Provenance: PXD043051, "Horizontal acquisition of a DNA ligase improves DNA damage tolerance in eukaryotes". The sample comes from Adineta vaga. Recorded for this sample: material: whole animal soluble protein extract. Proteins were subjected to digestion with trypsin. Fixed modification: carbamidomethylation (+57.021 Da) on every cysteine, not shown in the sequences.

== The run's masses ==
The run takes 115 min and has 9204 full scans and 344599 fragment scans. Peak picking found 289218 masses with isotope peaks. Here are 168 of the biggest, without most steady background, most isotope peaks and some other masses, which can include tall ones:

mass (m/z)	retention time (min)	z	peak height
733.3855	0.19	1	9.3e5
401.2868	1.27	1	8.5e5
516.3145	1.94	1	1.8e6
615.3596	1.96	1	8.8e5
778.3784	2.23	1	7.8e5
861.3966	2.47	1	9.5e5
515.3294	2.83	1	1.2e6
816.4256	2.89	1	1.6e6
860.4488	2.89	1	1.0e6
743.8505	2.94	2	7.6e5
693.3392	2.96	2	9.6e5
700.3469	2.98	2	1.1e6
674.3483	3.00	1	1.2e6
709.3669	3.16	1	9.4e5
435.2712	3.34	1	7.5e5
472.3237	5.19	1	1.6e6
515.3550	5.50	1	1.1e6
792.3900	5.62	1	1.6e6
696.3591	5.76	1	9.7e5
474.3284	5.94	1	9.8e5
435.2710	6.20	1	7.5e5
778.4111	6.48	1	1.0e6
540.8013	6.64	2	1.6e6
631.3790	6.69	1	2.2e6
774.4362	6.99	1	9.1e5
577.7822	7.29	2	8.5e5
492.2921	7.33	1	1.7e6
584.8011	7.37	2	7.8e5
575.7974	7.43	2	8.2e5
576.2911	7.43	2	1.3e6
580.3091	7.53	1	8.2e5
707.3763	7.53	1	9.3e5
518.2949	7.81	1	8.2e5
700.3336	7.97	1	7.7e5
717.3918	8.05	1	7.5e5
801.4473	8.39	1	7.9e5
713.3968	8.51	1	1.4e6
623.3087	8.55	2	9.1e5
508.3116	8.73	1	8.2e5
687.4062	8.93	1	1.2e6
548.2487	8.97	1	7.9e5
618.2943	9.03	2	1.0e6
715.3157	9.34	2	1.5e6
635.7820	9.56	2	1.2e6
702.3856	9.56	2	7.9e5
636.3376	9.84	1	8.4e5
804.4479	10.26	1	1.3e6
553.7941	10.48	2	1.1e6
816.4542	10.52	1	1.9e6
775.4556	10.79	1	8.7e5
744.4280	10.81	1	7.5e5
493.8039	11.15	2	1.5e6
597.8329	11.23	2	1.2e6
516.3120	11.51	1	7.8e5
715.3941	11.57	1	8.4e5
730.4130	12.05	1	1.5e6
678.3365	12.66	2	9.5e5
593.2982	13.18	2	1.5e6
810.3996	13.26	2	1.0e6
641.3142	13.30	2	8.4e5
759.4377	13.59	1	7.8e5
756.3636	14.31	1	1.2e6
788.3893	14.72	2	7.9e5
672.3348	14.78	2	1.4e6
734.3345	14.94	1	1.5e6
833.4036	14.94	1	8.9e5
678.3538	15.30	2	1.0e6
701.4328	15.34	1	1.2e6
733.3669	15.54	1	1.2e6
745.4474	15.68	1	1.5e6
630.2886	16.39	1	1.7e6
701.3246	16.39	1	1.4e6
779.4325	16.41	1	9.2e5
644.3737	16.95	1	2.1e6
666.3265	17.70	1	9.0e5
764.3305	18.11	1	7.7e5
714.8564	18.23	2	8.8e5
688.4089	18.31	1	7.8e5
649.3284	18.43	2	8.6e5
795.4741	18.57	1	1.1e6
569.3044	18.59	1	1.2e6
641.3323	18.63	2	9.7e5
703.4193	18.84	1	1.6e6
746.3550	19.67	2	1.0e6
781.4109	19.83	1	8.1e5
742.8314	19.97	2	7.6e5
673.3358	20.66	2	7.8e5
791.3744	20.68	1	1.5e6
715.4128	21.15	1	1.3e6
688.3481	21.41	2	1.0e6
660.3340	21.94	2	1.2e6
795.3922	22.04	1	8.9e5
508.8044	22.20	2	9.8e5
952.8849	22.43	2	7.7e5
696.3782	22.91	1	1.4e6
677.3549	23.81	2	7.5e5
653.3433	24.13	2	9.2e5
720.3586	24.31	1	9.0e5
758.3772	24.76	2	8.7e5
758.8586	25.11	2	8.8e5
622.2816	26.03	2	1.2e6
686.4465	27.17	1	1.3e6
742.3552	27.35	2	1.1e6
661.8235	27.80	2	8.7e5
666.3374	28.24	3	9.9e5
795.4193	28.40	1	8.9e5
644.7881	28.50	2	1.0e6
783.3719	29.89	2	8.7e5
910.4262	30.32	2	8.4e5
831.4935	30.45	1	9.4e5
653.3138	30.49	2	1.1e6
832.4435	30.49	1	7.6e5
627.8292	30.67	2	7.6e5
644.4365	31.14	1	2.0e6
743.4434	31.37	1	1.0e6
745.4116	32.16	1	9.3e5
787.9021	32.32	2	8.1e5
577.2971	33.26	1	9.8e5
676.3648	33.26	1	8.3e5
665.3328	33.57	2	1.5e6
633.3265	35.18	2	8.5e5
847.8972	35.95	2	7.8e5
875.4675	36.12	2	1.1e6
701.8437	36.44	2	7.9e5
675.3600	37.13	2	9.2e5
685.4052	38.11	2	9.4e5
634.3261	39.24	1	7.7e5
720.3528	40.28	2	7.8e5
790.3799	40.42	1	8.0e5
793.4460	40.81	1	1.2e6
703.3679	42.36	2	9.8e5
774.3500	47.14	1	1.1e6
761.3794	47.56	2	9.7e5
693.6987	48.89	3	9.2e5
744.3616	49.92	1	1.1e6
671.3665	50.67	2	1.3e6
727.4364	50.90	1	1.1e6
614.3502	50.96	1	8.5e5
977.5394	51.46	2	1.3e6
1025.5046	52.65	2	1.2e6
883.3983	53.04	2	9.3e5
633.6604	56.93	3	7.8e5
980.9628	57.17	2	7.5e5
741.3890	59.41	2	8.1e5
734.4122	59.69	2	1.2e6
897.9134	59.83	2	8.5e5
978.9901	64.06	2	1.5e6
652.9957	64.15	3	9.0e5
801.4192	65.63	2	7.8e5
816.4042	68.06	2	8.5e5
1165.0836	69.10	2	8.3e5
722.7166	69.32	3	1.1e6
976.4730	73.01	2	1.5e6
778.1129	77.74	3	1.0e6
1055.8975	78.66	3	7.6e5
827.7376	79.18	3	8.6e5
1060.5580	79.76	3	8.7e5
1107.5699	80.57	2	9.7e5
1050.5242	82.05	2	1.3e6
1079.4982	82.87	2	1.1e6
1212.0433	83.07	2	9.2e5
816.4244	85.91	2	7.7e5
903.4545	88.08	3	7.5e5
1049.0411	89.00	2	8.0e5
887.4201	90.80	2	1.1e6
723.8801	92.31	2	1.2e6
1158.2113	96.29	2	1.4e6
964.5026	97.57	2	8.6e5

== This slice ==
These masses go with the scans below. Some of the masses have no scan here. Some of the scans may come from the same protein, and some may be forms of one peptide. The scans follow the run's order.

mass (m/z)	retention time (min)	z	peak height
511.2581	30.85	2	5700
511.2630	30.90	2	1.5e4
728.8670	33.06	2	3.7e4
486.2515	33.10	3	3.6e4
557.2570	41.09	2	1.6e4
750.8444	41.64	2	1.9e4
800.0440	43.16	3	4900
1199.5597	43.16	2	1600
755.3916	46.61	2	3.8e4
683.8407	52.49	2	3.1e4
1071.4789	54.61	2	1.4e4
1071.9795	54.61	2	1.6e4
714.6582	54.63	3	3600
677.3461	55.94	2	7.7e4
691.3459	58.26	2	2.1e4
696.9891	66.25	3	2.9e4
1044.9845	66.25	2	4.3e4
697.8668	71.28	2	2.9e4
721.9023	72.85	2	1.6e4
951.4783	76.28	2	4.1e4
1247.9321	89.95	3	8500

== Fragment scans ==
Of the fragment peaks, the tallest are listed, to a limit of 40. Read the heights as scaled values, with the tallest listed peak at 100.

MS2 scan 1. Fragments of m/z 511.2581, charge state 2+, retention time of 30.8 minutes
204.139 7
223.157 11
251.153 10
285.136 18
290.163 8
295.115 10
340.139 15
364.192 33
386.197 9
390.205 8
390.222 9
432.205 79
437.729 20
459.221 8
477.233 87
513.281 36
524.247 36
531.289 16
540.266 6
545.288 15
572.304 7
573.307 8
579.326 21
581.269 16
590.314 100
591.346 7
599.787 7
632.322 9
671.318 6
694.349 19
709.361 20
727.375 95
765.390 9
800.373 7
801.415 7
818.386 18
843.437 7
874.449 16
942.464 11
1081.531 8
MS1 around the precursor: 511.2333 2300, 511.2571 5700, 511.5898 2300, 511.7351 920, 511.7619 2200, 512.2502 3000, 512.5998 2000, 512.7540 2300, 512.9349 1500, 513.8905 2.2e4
Ion assignments: 223.157 is internal HI-CO, 251.153 is internal HI, 285.136 is internal FH, 364.192 is y7++, 390.205 is y4+, 432.205 is b3+, 437.729 is y8++, 459.221 is y5-H2O+, 477.233 is y5+, 545.288 is b4+, 572.304 is y6-H2O+, 590.314 is y6+, 632.322 is b5+, 709.361 is y7-H2O+, 727.375 is y7+, 800.373 is b7-H2O+, 818.386 is b7+, 874.449 is y8+
Leading candidate: FFHISADGK [99%]
From: Uncharacterized protein (EDS130_LOCUS41524, A0A815S294, Adineta ricciae)

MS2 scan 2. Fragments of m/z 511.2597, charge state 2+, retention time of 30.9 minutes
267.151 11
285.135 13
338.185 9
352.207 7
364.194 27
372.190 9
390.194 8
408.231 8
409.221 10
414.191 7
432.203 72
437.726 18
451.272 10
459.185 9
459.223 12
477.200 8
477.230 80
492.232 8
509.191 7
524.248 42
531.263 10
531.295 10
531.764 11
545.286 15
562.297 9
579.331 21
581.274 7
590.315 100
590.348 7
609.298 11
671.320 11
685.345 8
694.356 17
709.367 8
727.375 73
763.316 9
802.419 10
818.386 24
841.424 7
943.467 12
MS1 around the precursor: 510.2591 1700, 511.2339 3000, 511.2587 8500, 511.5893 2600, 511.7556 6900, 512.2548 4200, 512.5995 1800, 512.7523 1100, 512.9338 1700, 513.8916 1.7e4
The same precursor as scan 1 and at about the same time. Recurring here: that scan's b3+, b4+, b7+, y5+, y6+, y7+, y7++ and y8++.
Ion assignments: 267.151 is a2+, 285.135 is internal FH, 338.185 is internal HIS, 364.194 is y7++, 372.190 is y4-H2O+, 390.194 is y4+, 409.221 is internal HISA, 414.191 is b3-H2O+, 432.203 is b3+, 437.726 is y8++, 459.223 is y5-H2O+, 477.230 is y5+, 545.286 is b4+, 590.315 is y6+, 685.345 is b6-H2O+, 709.367 is y7-H2O+, 727.375 is y7+, 818.386 is b7+
Leading candidate: FFHISADGK [99%]
From: Uncharacterized protein (EDS130_LOCUS41524, A0A815S294, Adineta ricciae)

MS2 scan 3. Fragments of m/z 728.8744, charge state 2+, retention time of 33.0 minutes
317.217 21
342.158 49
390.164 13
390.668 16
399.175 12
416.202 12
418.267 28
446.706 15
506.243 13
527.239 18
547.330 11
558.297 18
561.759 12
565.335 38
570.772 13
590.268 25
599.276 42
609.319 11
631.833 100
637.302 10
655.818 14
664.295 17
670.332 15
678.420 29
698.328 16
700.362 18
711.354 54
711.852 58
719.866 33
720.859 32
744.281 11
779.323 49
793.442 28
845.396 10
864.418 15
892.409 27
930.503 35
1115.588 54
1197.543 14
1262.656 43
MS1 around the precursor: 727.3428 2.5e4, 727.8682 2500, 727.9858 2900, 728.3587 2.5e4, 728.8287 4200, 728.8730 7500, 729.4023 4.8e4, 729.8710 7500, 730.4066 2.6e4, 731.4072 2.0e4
Ion assignments: 342.158 is b3+, 399.175 is b4+, 527.239 is b5+, 558.297 is y10++, 631.833 is y11++, 655.818 is b12++, 664.295 is b6+, 700.362 is y12++, 719.866 is precursor-H2O++, 793.442 is y7+, 930.503 is y8+, 1115.588 is y10+, 1262.656 is y11+
Leading candidate: GHFGQHEIFTGVK [99%]
From: a variant or close relative of Uncharacterized protein (EDS130_LOCUS10008, A0A813ZVF1, Adineta ricciae)

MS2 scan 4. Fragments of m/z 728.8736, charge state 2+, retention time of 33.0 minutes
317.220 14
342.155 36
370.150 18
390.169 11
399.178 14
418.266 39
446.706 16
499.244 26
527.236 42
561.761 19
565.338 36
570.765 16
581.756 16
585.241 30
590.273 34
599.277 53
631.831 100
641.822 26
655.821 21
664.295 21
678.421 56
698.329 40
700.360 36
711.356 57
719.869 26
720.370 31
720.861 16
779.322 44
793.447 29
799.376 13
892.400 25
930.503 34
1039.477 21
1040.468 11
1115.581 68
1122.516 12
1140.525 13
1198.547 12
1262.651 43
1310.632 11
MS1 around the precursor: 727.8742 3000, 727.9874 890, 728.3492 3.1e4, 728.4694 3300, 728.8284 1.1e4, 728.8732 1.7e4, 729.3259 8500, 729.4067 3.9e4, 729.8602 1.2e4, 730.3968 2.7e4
The same precursor as scan 3 and at about the same time. Shared peaks include that scan's b6+, b12++, y7+, y8+, y10+, y11+, y11++ and y12++.
Ion assignments: 342.155 is b3+, 399.178 is b4+, 499.244 is a5+, 527.236 is b5+, 631.831 is y11++, 655.821 is b12++, 664.295 is b6+, 700.360 is y12++, 719.869 is precursor-H2O++, 720.370 is precursor-H2O++ 13C, 793.447 is y7+, 930.503 is y8+, 1115.581 is y10+, 1262.651 is y11+, 1310.632 is b12+
Leading candidate: GHFGQHEIFTGVK [99%]
From: a variant or close relative of Uncharacterized protein (EDS130_LOCUS10008, A0A813ZVF1, Adineta ricciae)

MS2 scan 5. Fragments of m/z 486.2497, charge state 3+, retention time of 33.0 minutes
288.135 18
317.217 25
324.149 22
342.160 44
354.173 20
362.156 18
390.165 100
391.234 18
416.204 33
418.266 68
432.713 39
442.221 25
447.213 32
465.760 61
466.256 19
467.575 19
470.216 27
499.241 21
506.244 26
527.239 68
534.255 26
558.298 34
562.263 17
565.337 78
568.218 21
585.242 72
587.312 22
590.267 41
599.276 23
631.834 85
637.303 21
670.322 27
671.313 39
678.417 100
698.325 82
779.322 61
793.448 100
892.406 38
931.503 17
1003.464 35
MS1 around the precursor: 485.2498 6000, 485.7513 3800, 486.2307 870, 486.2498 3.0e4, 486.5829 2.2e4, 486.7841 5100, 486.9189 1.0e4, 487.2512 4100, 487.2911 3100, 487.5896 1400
Same neutral mass as scan 4, at another charge and at about the same time. Recurring here: that scan's b3+, b5+, y7+ and y11++.
Ion assignments: 324.149 is b3-H2O+, 342.160 is b3+, 465.760 is y8++, 470.216 is internal HFGQ, 499.241 is a5+, 527.239 is b5+, 558.298 is y10++, 631.834 is y11++, 793.448 is y7+
Leading candidate: GHFGQHEIFTGVK [90%]
From: a variant or close relative of Uncharacterized protein (EDS130_LOCUS10008, A0A813ZVF1, Adineta ricciae)

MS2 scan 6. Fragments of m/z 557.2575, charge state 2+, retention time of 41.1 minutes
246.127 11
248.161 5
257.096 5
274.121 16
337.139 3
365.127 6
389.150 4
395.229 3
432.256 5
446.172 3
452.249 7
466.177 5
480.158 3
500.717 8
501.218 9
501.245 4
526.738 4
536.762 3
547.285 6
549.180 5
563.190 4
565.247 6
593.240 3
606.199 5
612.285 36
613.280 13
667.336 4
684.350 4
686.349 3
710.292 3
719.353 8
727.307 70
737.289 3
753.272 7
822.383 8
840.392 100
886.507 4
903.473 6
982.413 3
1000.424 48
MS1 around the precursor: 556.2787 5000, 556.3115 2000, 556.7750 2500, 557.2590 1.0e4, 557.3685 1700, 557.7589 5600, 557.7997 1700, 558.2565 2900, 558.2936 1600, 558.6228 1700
Ion assignments: 246.127 is a2+, 248.161 is y2+, 274.121 is b2+, 365.127 is internal CGF, 389.150 is internal CLD, 395.229 is y3+, 446.172 is internal LDCG, 452.249 is y4+, 466.177 is internal CGFT, 480.158 is internal DCGF, 500.717 is y8++, 501.218 is y8++ 13C, 549.180 is internal CLDC, 612.285 is y5+, 727.307 is y6+, 822.383 is y7-H2O+, 840.392 is y7+, 982.413 is y8-H2O+, 1000.424 is y8+
Leading candidate: ICLDCGFTK [70%] or LCLDCGFTK [30%]
The sequence fits with Ile and with Leu.
From: Uncharacterized protein (EDS130_LOCUS10008, A0A813ZVF1, Adineta ricciae)

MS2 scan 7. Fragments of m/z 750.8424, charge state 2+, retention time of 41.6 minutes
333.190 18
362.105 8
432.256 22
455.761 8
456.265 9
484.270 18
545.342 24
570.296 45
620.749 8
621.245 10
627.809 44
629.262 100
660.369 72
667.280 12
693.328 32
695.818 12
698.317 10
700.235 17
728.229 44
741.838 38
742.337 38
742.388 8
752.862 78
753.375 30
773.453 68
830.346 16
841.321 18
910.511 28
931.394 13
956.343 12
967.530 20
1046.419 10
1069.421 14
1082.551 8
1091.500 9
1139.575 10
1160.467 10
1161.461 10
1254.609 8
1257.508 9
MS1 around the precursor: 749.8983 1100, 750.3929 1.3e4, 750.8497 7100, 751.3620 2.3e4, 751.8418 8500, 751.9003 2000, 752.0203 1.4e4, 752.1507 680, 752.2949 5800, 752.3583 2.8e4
Ion assignments: 333.190 is y3+, 362.105 is b3+, 432.256 is y4+, 455.761 is y8++, 456.265 is y8++ 13C, 484.270 is y9++, 545.342 is y5+, 570.296 is y11++, 627.809 is y12++, 660.369 is y6+, 693.328 is y13++, 700.235 is a7+, 728.229 is b7+, 741.838 is precursor-H2O++, 742.337 is precursor-NH3++, 773.453 is y7+, 841.321 is b8+, 910.511 is y8+, 956.343 is b9+, 967.530 is y9+, 1069.421 is b10+, 1082.551 is y10+, 1139.575 is y11+, 1254.609 is y12+
Leading candidate: DMDGDGHLDIVTGR [99%]
From: VCBS repeat-containing protein (EDS130_LOCUS20629, A0A814PZ99, Adineta ricciae)

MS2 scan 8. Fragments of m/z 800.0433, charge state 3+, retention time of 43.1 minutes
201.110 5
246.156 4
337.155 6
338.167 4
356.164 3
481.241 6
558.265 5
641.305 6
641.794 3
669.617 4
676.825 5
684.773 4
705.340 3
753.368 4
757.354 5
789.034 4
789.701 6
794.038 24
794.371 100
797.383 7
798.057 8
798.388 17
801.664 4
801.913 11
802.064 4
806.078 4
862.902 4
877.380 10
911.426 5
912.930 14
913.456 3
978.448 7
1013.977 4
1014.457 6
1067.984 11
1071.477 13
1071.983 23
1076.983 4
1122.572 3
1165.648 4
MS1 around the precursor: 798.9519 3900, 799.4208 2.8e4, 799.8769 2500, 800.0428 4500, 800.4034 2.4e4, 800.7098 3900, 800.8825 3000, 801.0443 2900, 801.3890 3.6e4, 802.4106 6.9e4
Ion assignments: 246.156 is y2+, 641.305 is y12++, 676.825 is y13++, 757.354 is y21+++, 794.038 is precursor-H2O+++, 794.371 is precursor-NH3+++, 877.380 is y8+, 912.930 is y17++, 978.448 is y18++, 1013.977 is y19++, 1067.984 is b20-H2O++, 1071.477 is y20++, 1071.983 is y20++ 13C, 1076.983 is b20++
Leading candidate: QKDAMTEEIAGPHICGEGIDAR [90%]
From: Uncharacterized protein (JYZ213_LOCUS5329, A0A813T0N7, Adineta steineri)

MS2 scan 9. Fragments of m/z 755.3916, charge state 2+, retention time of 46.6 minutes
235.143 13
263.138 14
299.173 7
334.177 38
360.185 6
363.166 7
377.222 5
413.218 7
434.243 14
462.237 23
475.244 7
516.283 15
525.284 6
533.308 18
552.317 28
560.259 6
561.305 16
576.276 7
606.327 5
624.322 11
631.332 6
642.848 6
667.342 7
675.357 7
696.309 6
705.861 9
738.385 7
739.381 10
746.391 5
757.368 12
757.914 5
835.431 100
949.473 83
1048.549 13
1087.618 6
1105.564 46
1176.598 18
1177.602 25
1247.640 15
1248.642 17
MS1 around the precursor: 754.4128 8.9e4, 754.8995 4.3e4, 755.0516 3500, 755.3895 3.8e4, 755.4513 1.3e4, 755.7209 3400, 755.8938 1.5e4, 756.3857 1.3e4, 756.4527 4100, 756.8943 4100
Ion assignments: nothing assigned
Leading candidate: unassigned

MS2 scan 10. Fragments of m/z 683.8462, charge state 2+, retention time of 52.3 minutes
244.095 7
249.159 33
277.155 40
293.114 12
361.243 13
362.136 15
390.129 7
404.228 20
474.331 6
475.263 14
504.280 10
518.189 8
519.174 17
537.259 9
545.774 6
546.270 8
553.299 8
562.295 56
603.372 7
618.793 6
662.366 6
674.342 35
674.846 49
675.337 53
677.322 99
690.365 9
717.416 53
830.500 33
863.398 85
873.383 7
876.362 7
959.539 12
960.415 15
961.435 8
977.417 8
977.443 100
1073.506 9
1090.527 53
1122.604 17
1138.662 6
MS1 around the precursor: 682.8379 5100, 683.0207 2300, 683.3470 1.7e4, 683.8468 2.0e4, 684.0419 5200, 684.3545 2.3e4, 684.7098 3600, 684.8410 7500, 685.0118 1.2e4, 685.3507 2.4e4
Ion assignments: 249.159 is a2+, 277.155 is b2+, 404.228 is y4+, 475.263 is y5+, 504.280 is b4+, 537.259 is y10-NH3++, 545.774 is y10++, 562.295 is y6+, 618.793 is y11-NH3++, 662.366 is a5+, 675.337 is precursor-NH3++, 677.322 is y7+, 690.365 is b5+, 863.398 is y8+, 960.415 is y9-NH3+, 977.443 is y9+, 1073.506 is y10-NH3+, 1090.527 is y10+
Leading candidate: LYINWDSAGTAR [99%]
From: Uncharacterized protein (EDS130_LOCUS10008, A0A813ZVF1, Adineta ricciae)

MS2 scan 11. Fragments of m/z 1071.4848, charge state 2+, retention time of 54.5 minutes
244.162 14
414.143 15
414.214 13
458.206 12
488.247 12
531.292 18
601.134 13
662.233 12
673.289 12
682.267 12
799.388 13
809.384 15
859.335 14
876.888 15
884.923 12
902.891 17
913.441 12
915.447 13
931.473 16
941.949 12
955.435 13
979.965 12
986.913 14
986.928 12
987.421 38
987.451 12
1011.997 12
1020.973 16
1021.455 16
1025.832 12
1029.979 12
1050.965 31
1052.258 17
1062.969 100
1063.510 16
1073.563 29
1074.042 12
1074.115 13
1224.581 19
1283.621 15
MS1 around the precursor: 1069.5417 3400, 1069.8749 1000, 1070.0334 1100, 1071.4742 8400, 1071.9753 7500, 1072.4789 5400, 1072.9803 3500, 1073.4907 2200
Ion assignments: 531.292 is y5+, 1062.969 is precursor-NH3++, 1224.581 is y11+
Leading candidate: DAMTEEIAGPHICGEGIDAR [60%]
From: Uncharacterized protein (JYZ213_LOCUS5329, A0A813T0N7, Adineta steineri), if the peptide is right

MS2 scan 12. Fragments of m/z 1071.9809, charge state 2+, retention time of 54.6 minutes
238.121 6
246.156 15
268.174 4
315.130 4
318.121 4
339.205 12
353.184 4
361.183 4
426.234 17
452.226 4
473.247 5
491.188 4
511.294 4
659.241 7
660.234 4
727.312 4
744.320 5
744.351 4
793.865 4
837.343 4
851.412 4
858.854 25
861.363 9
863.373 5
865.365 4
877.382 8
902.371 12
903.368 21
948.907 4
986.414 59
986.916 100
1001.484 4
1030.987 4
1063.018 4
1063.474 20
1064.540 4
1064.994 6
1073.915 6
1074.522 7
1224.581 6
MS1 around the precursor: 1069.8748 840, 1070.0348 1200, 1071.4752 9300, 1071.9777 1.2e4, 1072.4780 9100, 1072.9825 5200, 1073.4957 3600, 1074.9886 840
Ion assignments: 246.156 is y2+, 361.183 is y3+, 861.363 is b8+, 877.382 is y8+, 948.907 is b18++, 1224.581 is y11+
Leading candidate: DAMTEEIAGPHICGEGIDAR with an M+1 precursor [70%]
From: Uncharacterized protein (JYZ213_LOCUS5329, A0A813T0N7, Adineta steineri), if the peptide is right

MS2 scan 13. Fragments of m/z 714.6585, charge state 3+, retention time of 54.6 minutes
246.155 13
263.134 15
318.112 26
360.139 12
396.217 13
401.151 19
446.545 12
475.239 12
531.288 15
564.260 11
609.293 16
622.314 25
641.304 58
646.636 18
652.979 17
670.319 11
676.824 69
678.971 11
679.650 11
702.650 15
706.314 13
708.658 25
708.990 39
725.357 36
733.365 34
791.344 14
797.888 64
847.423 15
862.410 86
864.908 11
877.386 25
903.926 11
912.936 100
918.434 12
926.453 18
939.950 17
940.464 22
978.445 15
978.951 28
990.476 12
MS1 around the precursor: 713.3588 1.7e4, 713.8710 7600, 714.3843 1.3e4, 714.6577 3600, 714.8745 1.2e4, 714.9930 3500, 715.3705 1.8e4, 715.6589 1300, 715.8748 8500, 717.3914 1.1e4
Compared with scan 8, this peptide measures about 256.15 Da lighter. The peaks in common include that scan's y2+, y8+, y12++, y13++, y17++ and y18++.
Ion assignments: 246.155 is y2+, 318.112 is b3+, 360.139 is internal TEE, 401.151 is b4-H2O+, 531.288 is y5+, 564.260 is y10++, 641.304 is y12++, 676.824 is y13++, 708.658 is precursor-H2O+++, 708.990 is precursor-NH3+++, 733.365 is y14++, 797.888 is y15++, 862.410 is y16++, 877.386 is y8+, 903.926 is y17-H2O++, 912.936 is y17++, 978.445 is y18++, 978.951 is y18++ 13C, 990.476 is y9+
Leading candidate: DAMTEEIAGPHICGEGIDAR [99%]
From: Uncharacterized protein (JYZ213_LOCUS5329, A0A813T0N7, Adineta steineri)

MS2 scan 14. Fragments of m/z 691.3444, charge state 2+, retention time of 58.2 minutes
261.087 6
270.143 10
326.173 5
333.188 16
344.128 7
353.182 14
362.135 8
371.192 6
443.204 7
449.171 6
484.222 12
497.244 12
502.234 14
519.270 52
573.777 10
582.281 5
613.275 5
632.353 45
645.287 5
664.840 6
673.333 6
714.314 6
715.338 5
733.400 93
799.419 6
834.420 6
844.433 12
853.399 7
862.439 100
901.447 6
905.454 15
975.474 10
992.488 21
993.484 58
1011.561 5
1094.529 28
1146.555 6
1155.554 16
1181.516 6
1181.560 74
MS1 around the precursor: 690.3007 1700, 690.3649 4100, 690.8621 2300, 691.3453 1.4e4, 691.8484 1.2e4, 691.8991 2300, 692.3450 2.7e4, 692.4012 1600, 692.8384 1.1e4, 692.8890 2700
Ion assignments: 270.143 is b3-H2O+, 333.188 is y3+, 344.128 is internal TME-H2O, 362.135 is internal TME, 371.192 is b4-H2O+, 449.171 is internal STME, 497.244 is y8++, 502.234 is b5-H2O+, 519.270 is y4+, 582.281 is y10-H2O++, 632.353 is y5+, 733.400 is y6+, 844.433 is y7-H2O+, 862.439 is y7+, 975.474 is y8-H2O+, 993.484 is y8+, 1094.529 is y9+, 1181.560 is y10+
Leading candidate: SISTMETLWSAR [99%]
From: Uncharacterized protein (EDS130_LOCUS41524, A0A815S294, Adineta ricciae)
Probable co-eluting peptide: VEYSAEQWLMK, 2+, precursor 692.34. Ions: 834.420 is y6+, 905.454 is y7+, 992.488 is y8+, 1155.554 is y9+

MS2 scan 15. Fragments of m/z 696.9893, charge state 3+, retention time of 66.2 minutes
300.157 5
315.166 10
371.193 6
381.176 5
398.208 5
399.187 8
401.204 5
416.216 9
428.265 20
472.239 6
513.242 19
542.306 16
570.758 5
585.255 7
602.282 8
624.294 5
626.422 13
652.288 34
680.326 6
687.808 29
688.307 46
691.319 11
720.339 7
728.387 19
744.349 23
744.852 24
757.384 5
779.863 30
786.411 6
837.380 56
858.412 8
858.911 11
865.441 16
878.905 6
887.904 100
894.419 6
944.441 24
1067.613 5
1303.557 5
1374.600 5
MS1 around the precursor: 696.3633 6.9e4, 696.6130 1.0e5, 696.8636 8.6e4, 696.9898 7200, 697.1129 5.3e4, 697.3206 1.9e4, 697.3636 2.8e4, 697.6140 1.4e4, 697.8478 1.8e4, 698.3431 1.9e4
Ion assignments: 300.157 is internal DAL, 315.166 is b3+, 371.193 is internal DALA, 398.208 is b4-H2O+, 399.187 is b4-NH3+, 401.204 is internal ITDA, 416.216 is b4+, 428.265 is y4+, 513.242 is y8++, 542.306 is y5+, 570.758 is y9++, 585.255 is b6-NH3+, 602.282 is b6+, 652.288 is y10++, 687.808 is y11++, 688.307 is y11++ 13C, 691.319 is precursor-NH3+++, 728.387 is y6+, 744.349 is y12++, 744.852 is y12++ 13C, 779.863 is y13++, 786.411 is b8+, 837.380 is y14++, 865.441 is y7+, 878.905 is y15-H2O++, 887.904 is y15++, 944.441 is y16++, 1303.557 is y10+, 1374.600 is y11+
Leading candidate: SNITDALAYDCHWNPVGR [99%]
From: Uncharacterized protein (EDS130_LOCUS10008, A0A813ZVF1, Adineta ricciae)

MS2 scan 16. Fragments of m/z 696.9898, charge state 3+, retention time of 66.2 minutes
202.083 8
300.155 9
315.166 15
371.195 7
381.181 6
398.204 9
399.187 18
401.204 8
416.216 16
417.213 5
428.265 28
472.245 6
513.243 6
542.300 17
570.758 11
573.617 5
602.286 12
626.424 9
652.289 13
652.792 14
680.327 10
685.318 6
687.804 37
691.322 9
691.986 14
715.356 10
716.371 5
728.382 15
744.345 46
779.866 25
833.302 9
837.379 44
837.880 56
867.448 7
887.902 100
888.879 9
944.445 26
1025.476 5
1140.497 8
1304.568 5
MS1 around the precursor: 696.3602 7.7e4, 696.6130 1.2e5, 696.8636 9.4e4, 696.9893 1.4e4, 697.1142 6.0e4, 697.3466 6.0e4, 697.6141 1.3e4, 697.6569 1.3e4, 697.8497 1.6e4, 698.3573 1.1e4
Same precursor as scan 15 and at about the same time. The peaks in common include that scan's y9++, y10++, y11++, y12++, y13++, y14++, y15++ and y16++.
Ion assignments: 202.083 is b2+, 300.155 is internal DAL, 315.166 is b3+, 371.195 is internal DALA, 398.204 is b4-H2O+, 399.187 is b4-NH3+, 401.204 is internal ITDA, 416.216 is b4+, 428.265 is y4+, 513.243 is y8++, 542.300 is y5+, 570.758 is y9++, 602.286 is b6+, 652.289 is y10++, 652.792 is y10++ 13C, 687.804 is y11++, 691.322 is precursor-NH3+++, 715.356 is b7+, 728.382 is y6+, 744.345 is y12++, 779.866 is y13++, 837.379 is y14++, 837.880 is y14++ 13C, 887.902 is y15++, 944.445 is y16++, 1025.476 is y8+, 1140.497 is y9+
Leading candidate: SNITDALAYDCHWNPVGR [99%]
From: Uncharacterized protein (EDS130_LOCUS10008, A0A813ZVF1, Adineta ricciae)

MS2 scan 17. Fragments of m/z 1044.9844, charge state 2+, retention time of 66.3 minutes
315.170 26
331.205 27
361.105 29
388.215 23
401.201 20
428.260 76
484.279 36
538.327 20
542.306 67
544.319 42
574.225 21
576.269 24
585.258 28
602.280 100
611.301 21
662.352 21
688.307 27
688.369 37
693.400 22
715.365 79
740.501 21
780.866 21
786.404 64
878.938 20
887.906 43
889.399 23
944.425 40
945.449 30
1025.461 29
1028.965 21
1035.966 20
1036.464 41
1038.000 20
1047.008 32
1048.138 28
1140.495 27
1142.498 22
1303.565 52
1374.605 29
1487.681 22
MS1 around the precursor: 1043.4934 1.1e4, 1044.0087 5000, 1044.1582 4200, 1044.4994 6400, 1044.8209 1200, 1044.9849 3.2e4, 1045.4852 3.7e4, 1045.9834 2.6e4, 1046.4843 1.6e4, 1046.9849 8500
The same neutral mass as scan 16, in a different charge state and at about the same time. Recurring here: that scan's b3+, b6+, b7+, y4+, y5+, y8+, y9+ and y15++.
Ion assignments: 315.170 is b3+, 331.205 is y3+, 401.201 is internal ITDA, 428.260 is y4+, 542.306 is y5+, 585.258 is b6-NH3+, 602.280 is b6+, 715.365 is b7+, 786.404 is b8+, 887.906 is y15++, 1025.461 is y8+, 1035.966 is precursor-H2O++, 1036.464 is precursor-NH3++, 1140.495 is y9+, 1303.565 is y10+, 1374.605 is y11+, 1487.681 is y12+
Leading candidate: SNITDALAYDCHWNPVGR [99%]
From: Uncharacterized protein (EDS130_LOCUS10008, A0A813ZVF1, Adineta ricciae)

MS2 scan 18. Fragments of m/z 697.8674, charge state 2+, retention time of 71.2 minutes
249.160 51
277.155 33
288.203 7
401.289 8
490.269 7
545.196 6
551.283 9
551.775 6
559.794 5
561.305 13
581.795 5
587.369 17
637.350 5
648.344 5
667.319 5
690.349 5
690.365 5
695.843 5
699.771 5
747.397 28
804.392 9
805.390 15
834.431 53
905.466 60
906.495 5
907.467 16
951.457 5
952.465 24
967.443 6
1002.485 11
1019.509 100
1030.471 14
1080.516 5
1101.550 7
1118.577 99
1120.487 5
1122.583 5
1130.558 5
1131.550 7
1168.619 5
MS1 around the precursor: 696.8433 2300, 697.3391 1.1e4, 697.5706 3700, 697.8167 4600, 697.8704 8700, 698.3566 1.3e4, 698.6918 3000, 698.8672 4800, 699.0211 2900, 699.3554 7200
Ion assignments: 249.160 is a2+, 277.155 is b2+, 288.203 is y2+, 401.289 is y3+, 490.269 is b4+, 551.283 is y9-NH3++, 559.794 is y9++, 561.305 is b5+, 587.369 is y4+, 648.344 is b6+, 747.397 is y5+, 834.431 is y6+, 905.466 is y7+, 1002.485 is y8-NH3+, 1019.509 is y8+, 1101.550 is y9-NH3+, 1118.577 is y9+
Leading candidate: YIVNASCWLLR [99%]
From: Uncharacterized protein (EDS130_LOCUS10008, A0A813ZVF1, Adineta ricciae)

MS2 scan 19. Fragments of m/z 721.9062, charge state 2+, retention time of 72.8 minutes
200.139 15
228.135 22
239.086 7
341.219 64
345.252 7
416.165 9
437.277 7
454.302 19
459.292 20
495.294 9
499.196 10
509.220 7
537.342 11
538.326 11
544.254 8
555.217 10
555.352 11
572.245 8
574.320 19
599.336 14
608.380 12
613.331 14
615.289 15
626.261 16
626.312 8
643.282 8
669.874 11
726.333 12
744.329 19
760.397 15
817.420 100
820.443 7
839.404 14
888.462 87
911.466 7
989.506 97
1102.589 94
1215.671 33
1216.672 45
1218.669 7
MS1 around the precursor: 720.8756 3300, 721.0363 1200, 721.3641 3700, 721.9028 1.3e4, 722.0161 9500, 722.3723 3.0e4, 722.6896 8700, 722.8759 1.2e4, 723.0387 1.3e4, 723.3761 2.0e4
Ion assignments: 200.139 is a2+, 228.135 is b2+, 341.219 is b3+, 345.252 is y3+, 437.277 is b4-NH3+, 454.302 is b4+, 459.292 is y4+, 537.342 is b5-H2O+, 538.326 is b5-NH3+, 555.352 is b5+, 574.320 is y5+, 599.336 is y11-H2O++, 608.380 is b6-H2O+, 760.397 is y6+, 817.420 is y7+, 888.462 is y8+, 989.506 is y9+, 1102.589 is y10+, 1215.671 is y11+, 1216.672 is y11+ 13C
Leading candidate: NILLTAGWDNVVK [99%]
From: Uncharacterized protein (JYZ213_LOCUS5329, A0A813T0N7, Adineta steineri)

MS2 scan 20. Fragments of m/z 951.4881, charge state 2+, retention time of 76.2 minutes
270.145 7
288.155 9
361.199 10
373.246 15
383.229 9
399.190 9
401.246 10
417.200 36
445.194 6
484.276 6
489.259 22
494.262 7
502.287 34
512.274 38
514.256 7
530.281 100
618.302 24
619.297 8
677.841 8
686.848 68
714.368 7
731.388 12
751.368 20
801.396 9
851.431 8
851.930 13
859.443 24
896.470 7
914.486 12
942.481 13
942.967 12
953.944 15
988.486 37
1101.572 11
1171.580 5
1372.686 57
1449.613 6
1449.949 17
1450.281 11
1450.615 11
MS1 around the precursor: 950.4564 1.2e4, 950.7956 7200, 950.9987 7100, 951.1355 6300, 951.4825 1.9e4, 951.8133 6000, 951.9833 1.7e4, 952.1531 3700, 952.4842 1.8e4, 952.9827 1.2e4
Ion assignments: 270.145 is b3-H2O+, 288.155 is b3+, 361.199 is y2+, 373.246 is a4+, 383.229 is b4-H2O+, 401.246 is b4+, 417.200 is internal SSIE, 484.276 is internal LEQL, 489.259 is y3+, 502.287 is a5+, 512.274 is b5-H2O+, 530.281 is b5+, 618.302 is y4+, 677.841 is y11-H2O++, 686.848 is y11++, 714.368 is b7+, 731.388 is y5+, 751.368 is y12++, 801.396 is b8+, 851.431 is y14++, 851.930 is y14++ 13C, 859.443 is y6+, 896.470 is b9-H2O+, 914.486 is b9+, 942.481 is precursor-H2O++, 942.967 is precursor-NH3++, 988.486 is y7+, 1101.572 is y8+, 1171.580 is b11+, 1372.686 is y11+
Leading candidate: LSSIEPSSLEQLEQWR [99%]
From: Uncharacterized protein (EDS130_LOCUS41524, A0A815S294, Adineta ricciae) (or a close relative)

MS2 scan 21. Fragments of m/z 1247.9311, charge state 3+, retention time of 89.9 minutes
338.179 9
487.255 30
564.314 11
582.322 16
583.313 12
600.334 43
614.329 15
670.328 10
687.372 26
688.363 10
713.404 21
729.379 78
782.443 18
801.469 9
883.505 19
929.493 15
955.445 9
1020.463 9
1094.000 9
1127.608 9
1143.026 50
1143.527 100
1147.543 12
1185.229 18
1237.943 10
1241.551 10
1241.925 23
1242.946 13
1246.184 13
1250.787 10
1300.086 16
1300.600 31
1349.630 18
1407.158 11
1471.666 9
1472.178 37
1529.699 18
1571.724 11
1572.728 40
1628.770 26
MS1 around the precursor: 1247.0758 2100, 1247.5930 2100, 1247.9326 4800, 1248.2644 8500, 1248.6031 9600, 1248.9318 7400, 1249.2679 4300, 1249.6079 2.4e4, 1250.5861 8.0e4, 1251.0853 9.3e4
Ion assignments: nothing assigned
Leading candidate: none found

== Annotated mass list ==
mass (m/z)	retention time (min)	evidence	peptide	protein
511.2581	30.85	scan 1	FFHISADGK	Uncharacterized protein (A0A815S294)
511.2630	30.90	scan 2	FFHISADGK	Uncharacterized protein (A0A815S294)
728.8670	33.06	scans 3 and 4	GHFGQHEIFTGVK	a variant or close relative of Uncharacterized protein (A0A813ZVF1)
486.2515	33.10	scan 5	GHFGQHEIFTGVK	a variant or close relative of Uncharacterized protein (A0A813ZVF1)
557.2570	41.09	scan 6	ICLDCGFTK (I or L uncertain)	Uncharacterized protein (A0A813ZVF1)
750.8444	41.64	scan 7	DMDGDGHLDIVTGR	VCBS repeat-containing protein (A0A814PZ99)
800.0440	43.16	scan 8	QKDAMTEEIAGPHICGEGIDAR	Uncharacterized protein (A0A813T0N7)
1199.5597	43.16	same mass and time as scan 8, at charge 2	QKDAMTEEIAGPHICGEGIDAR	Uncharacterized protein (A0A813T0N7)
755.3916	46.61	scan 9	unknown	-
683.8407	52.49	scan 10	LYINWDSAGTAR	Uncharacterized protein (A0A813ZVF1)
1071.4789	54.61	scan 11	DAMTEEIAGPHICGEGIDAR (uncertain)	Uncharacterized protein (A0A813T0N7), if the peptide is right
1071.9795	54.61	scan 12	DAMTEEIAGPHICGEGIDAR with an M+1 precursor (uncertain)	Uncharacterized protein (A0A813T0N7), if the peptide is right
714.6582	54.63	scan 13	DAMTEEIAGPHICGEGIDAR	Uncharacterized protein (A0A813T0N7)
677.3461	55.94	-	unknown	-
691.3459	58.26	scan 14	SISTMETLWSAR	Uncharacterized protein (A0A815S294)
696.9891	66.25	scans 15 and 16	SNITDALAYDCHWNPVGR	Uncharacterized protein (A0A813ZVF1)
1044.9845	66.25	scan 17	SNITDALAYDCHWNPVGR	Uncharacterized protein (A0A813ZVF1)
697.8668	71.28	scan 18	YIVNASCWLLR	Uncharacterized protein (A0A813ZVF1)
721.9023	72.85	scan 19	NILLTAGWDNVVK	Uncharacterized protein (A0A813T0N7)
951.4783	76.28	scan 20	LSSIEPSSLEQLEQWR	Uncharacterized protein (A0A815S294) (or a close relative)
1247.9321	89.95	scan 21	unknown	-

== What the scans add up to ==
- Scans 1, 2, 14 and 20: 3 peptides of Uncharacterized protein (EDS130_LOCUS41524, A0A815S294, Adineta ricciae). These scans cover residues 21-36, 301-312 and 337-345 of its 383 residues. 1 of the peptides could also come from a close relative.
- Scans 3, 4, 5, 6, 10, 15, 16, 17 and 18: 5 peptides of Uncharacterized protein (EDS130_LOCUS10008, A0A813ZVF1, Adineta ricciae) or of its close relatives.
- Scans 8, 13 and 19: 3 peptides of Uncharacterized protein (JYZ213_LOCUS5329, A0A813T0N7, Adineta steineri). These scans cover residues 214-226 and 232-253 of its 364 residues. Scans 11 and 12 may belong here too.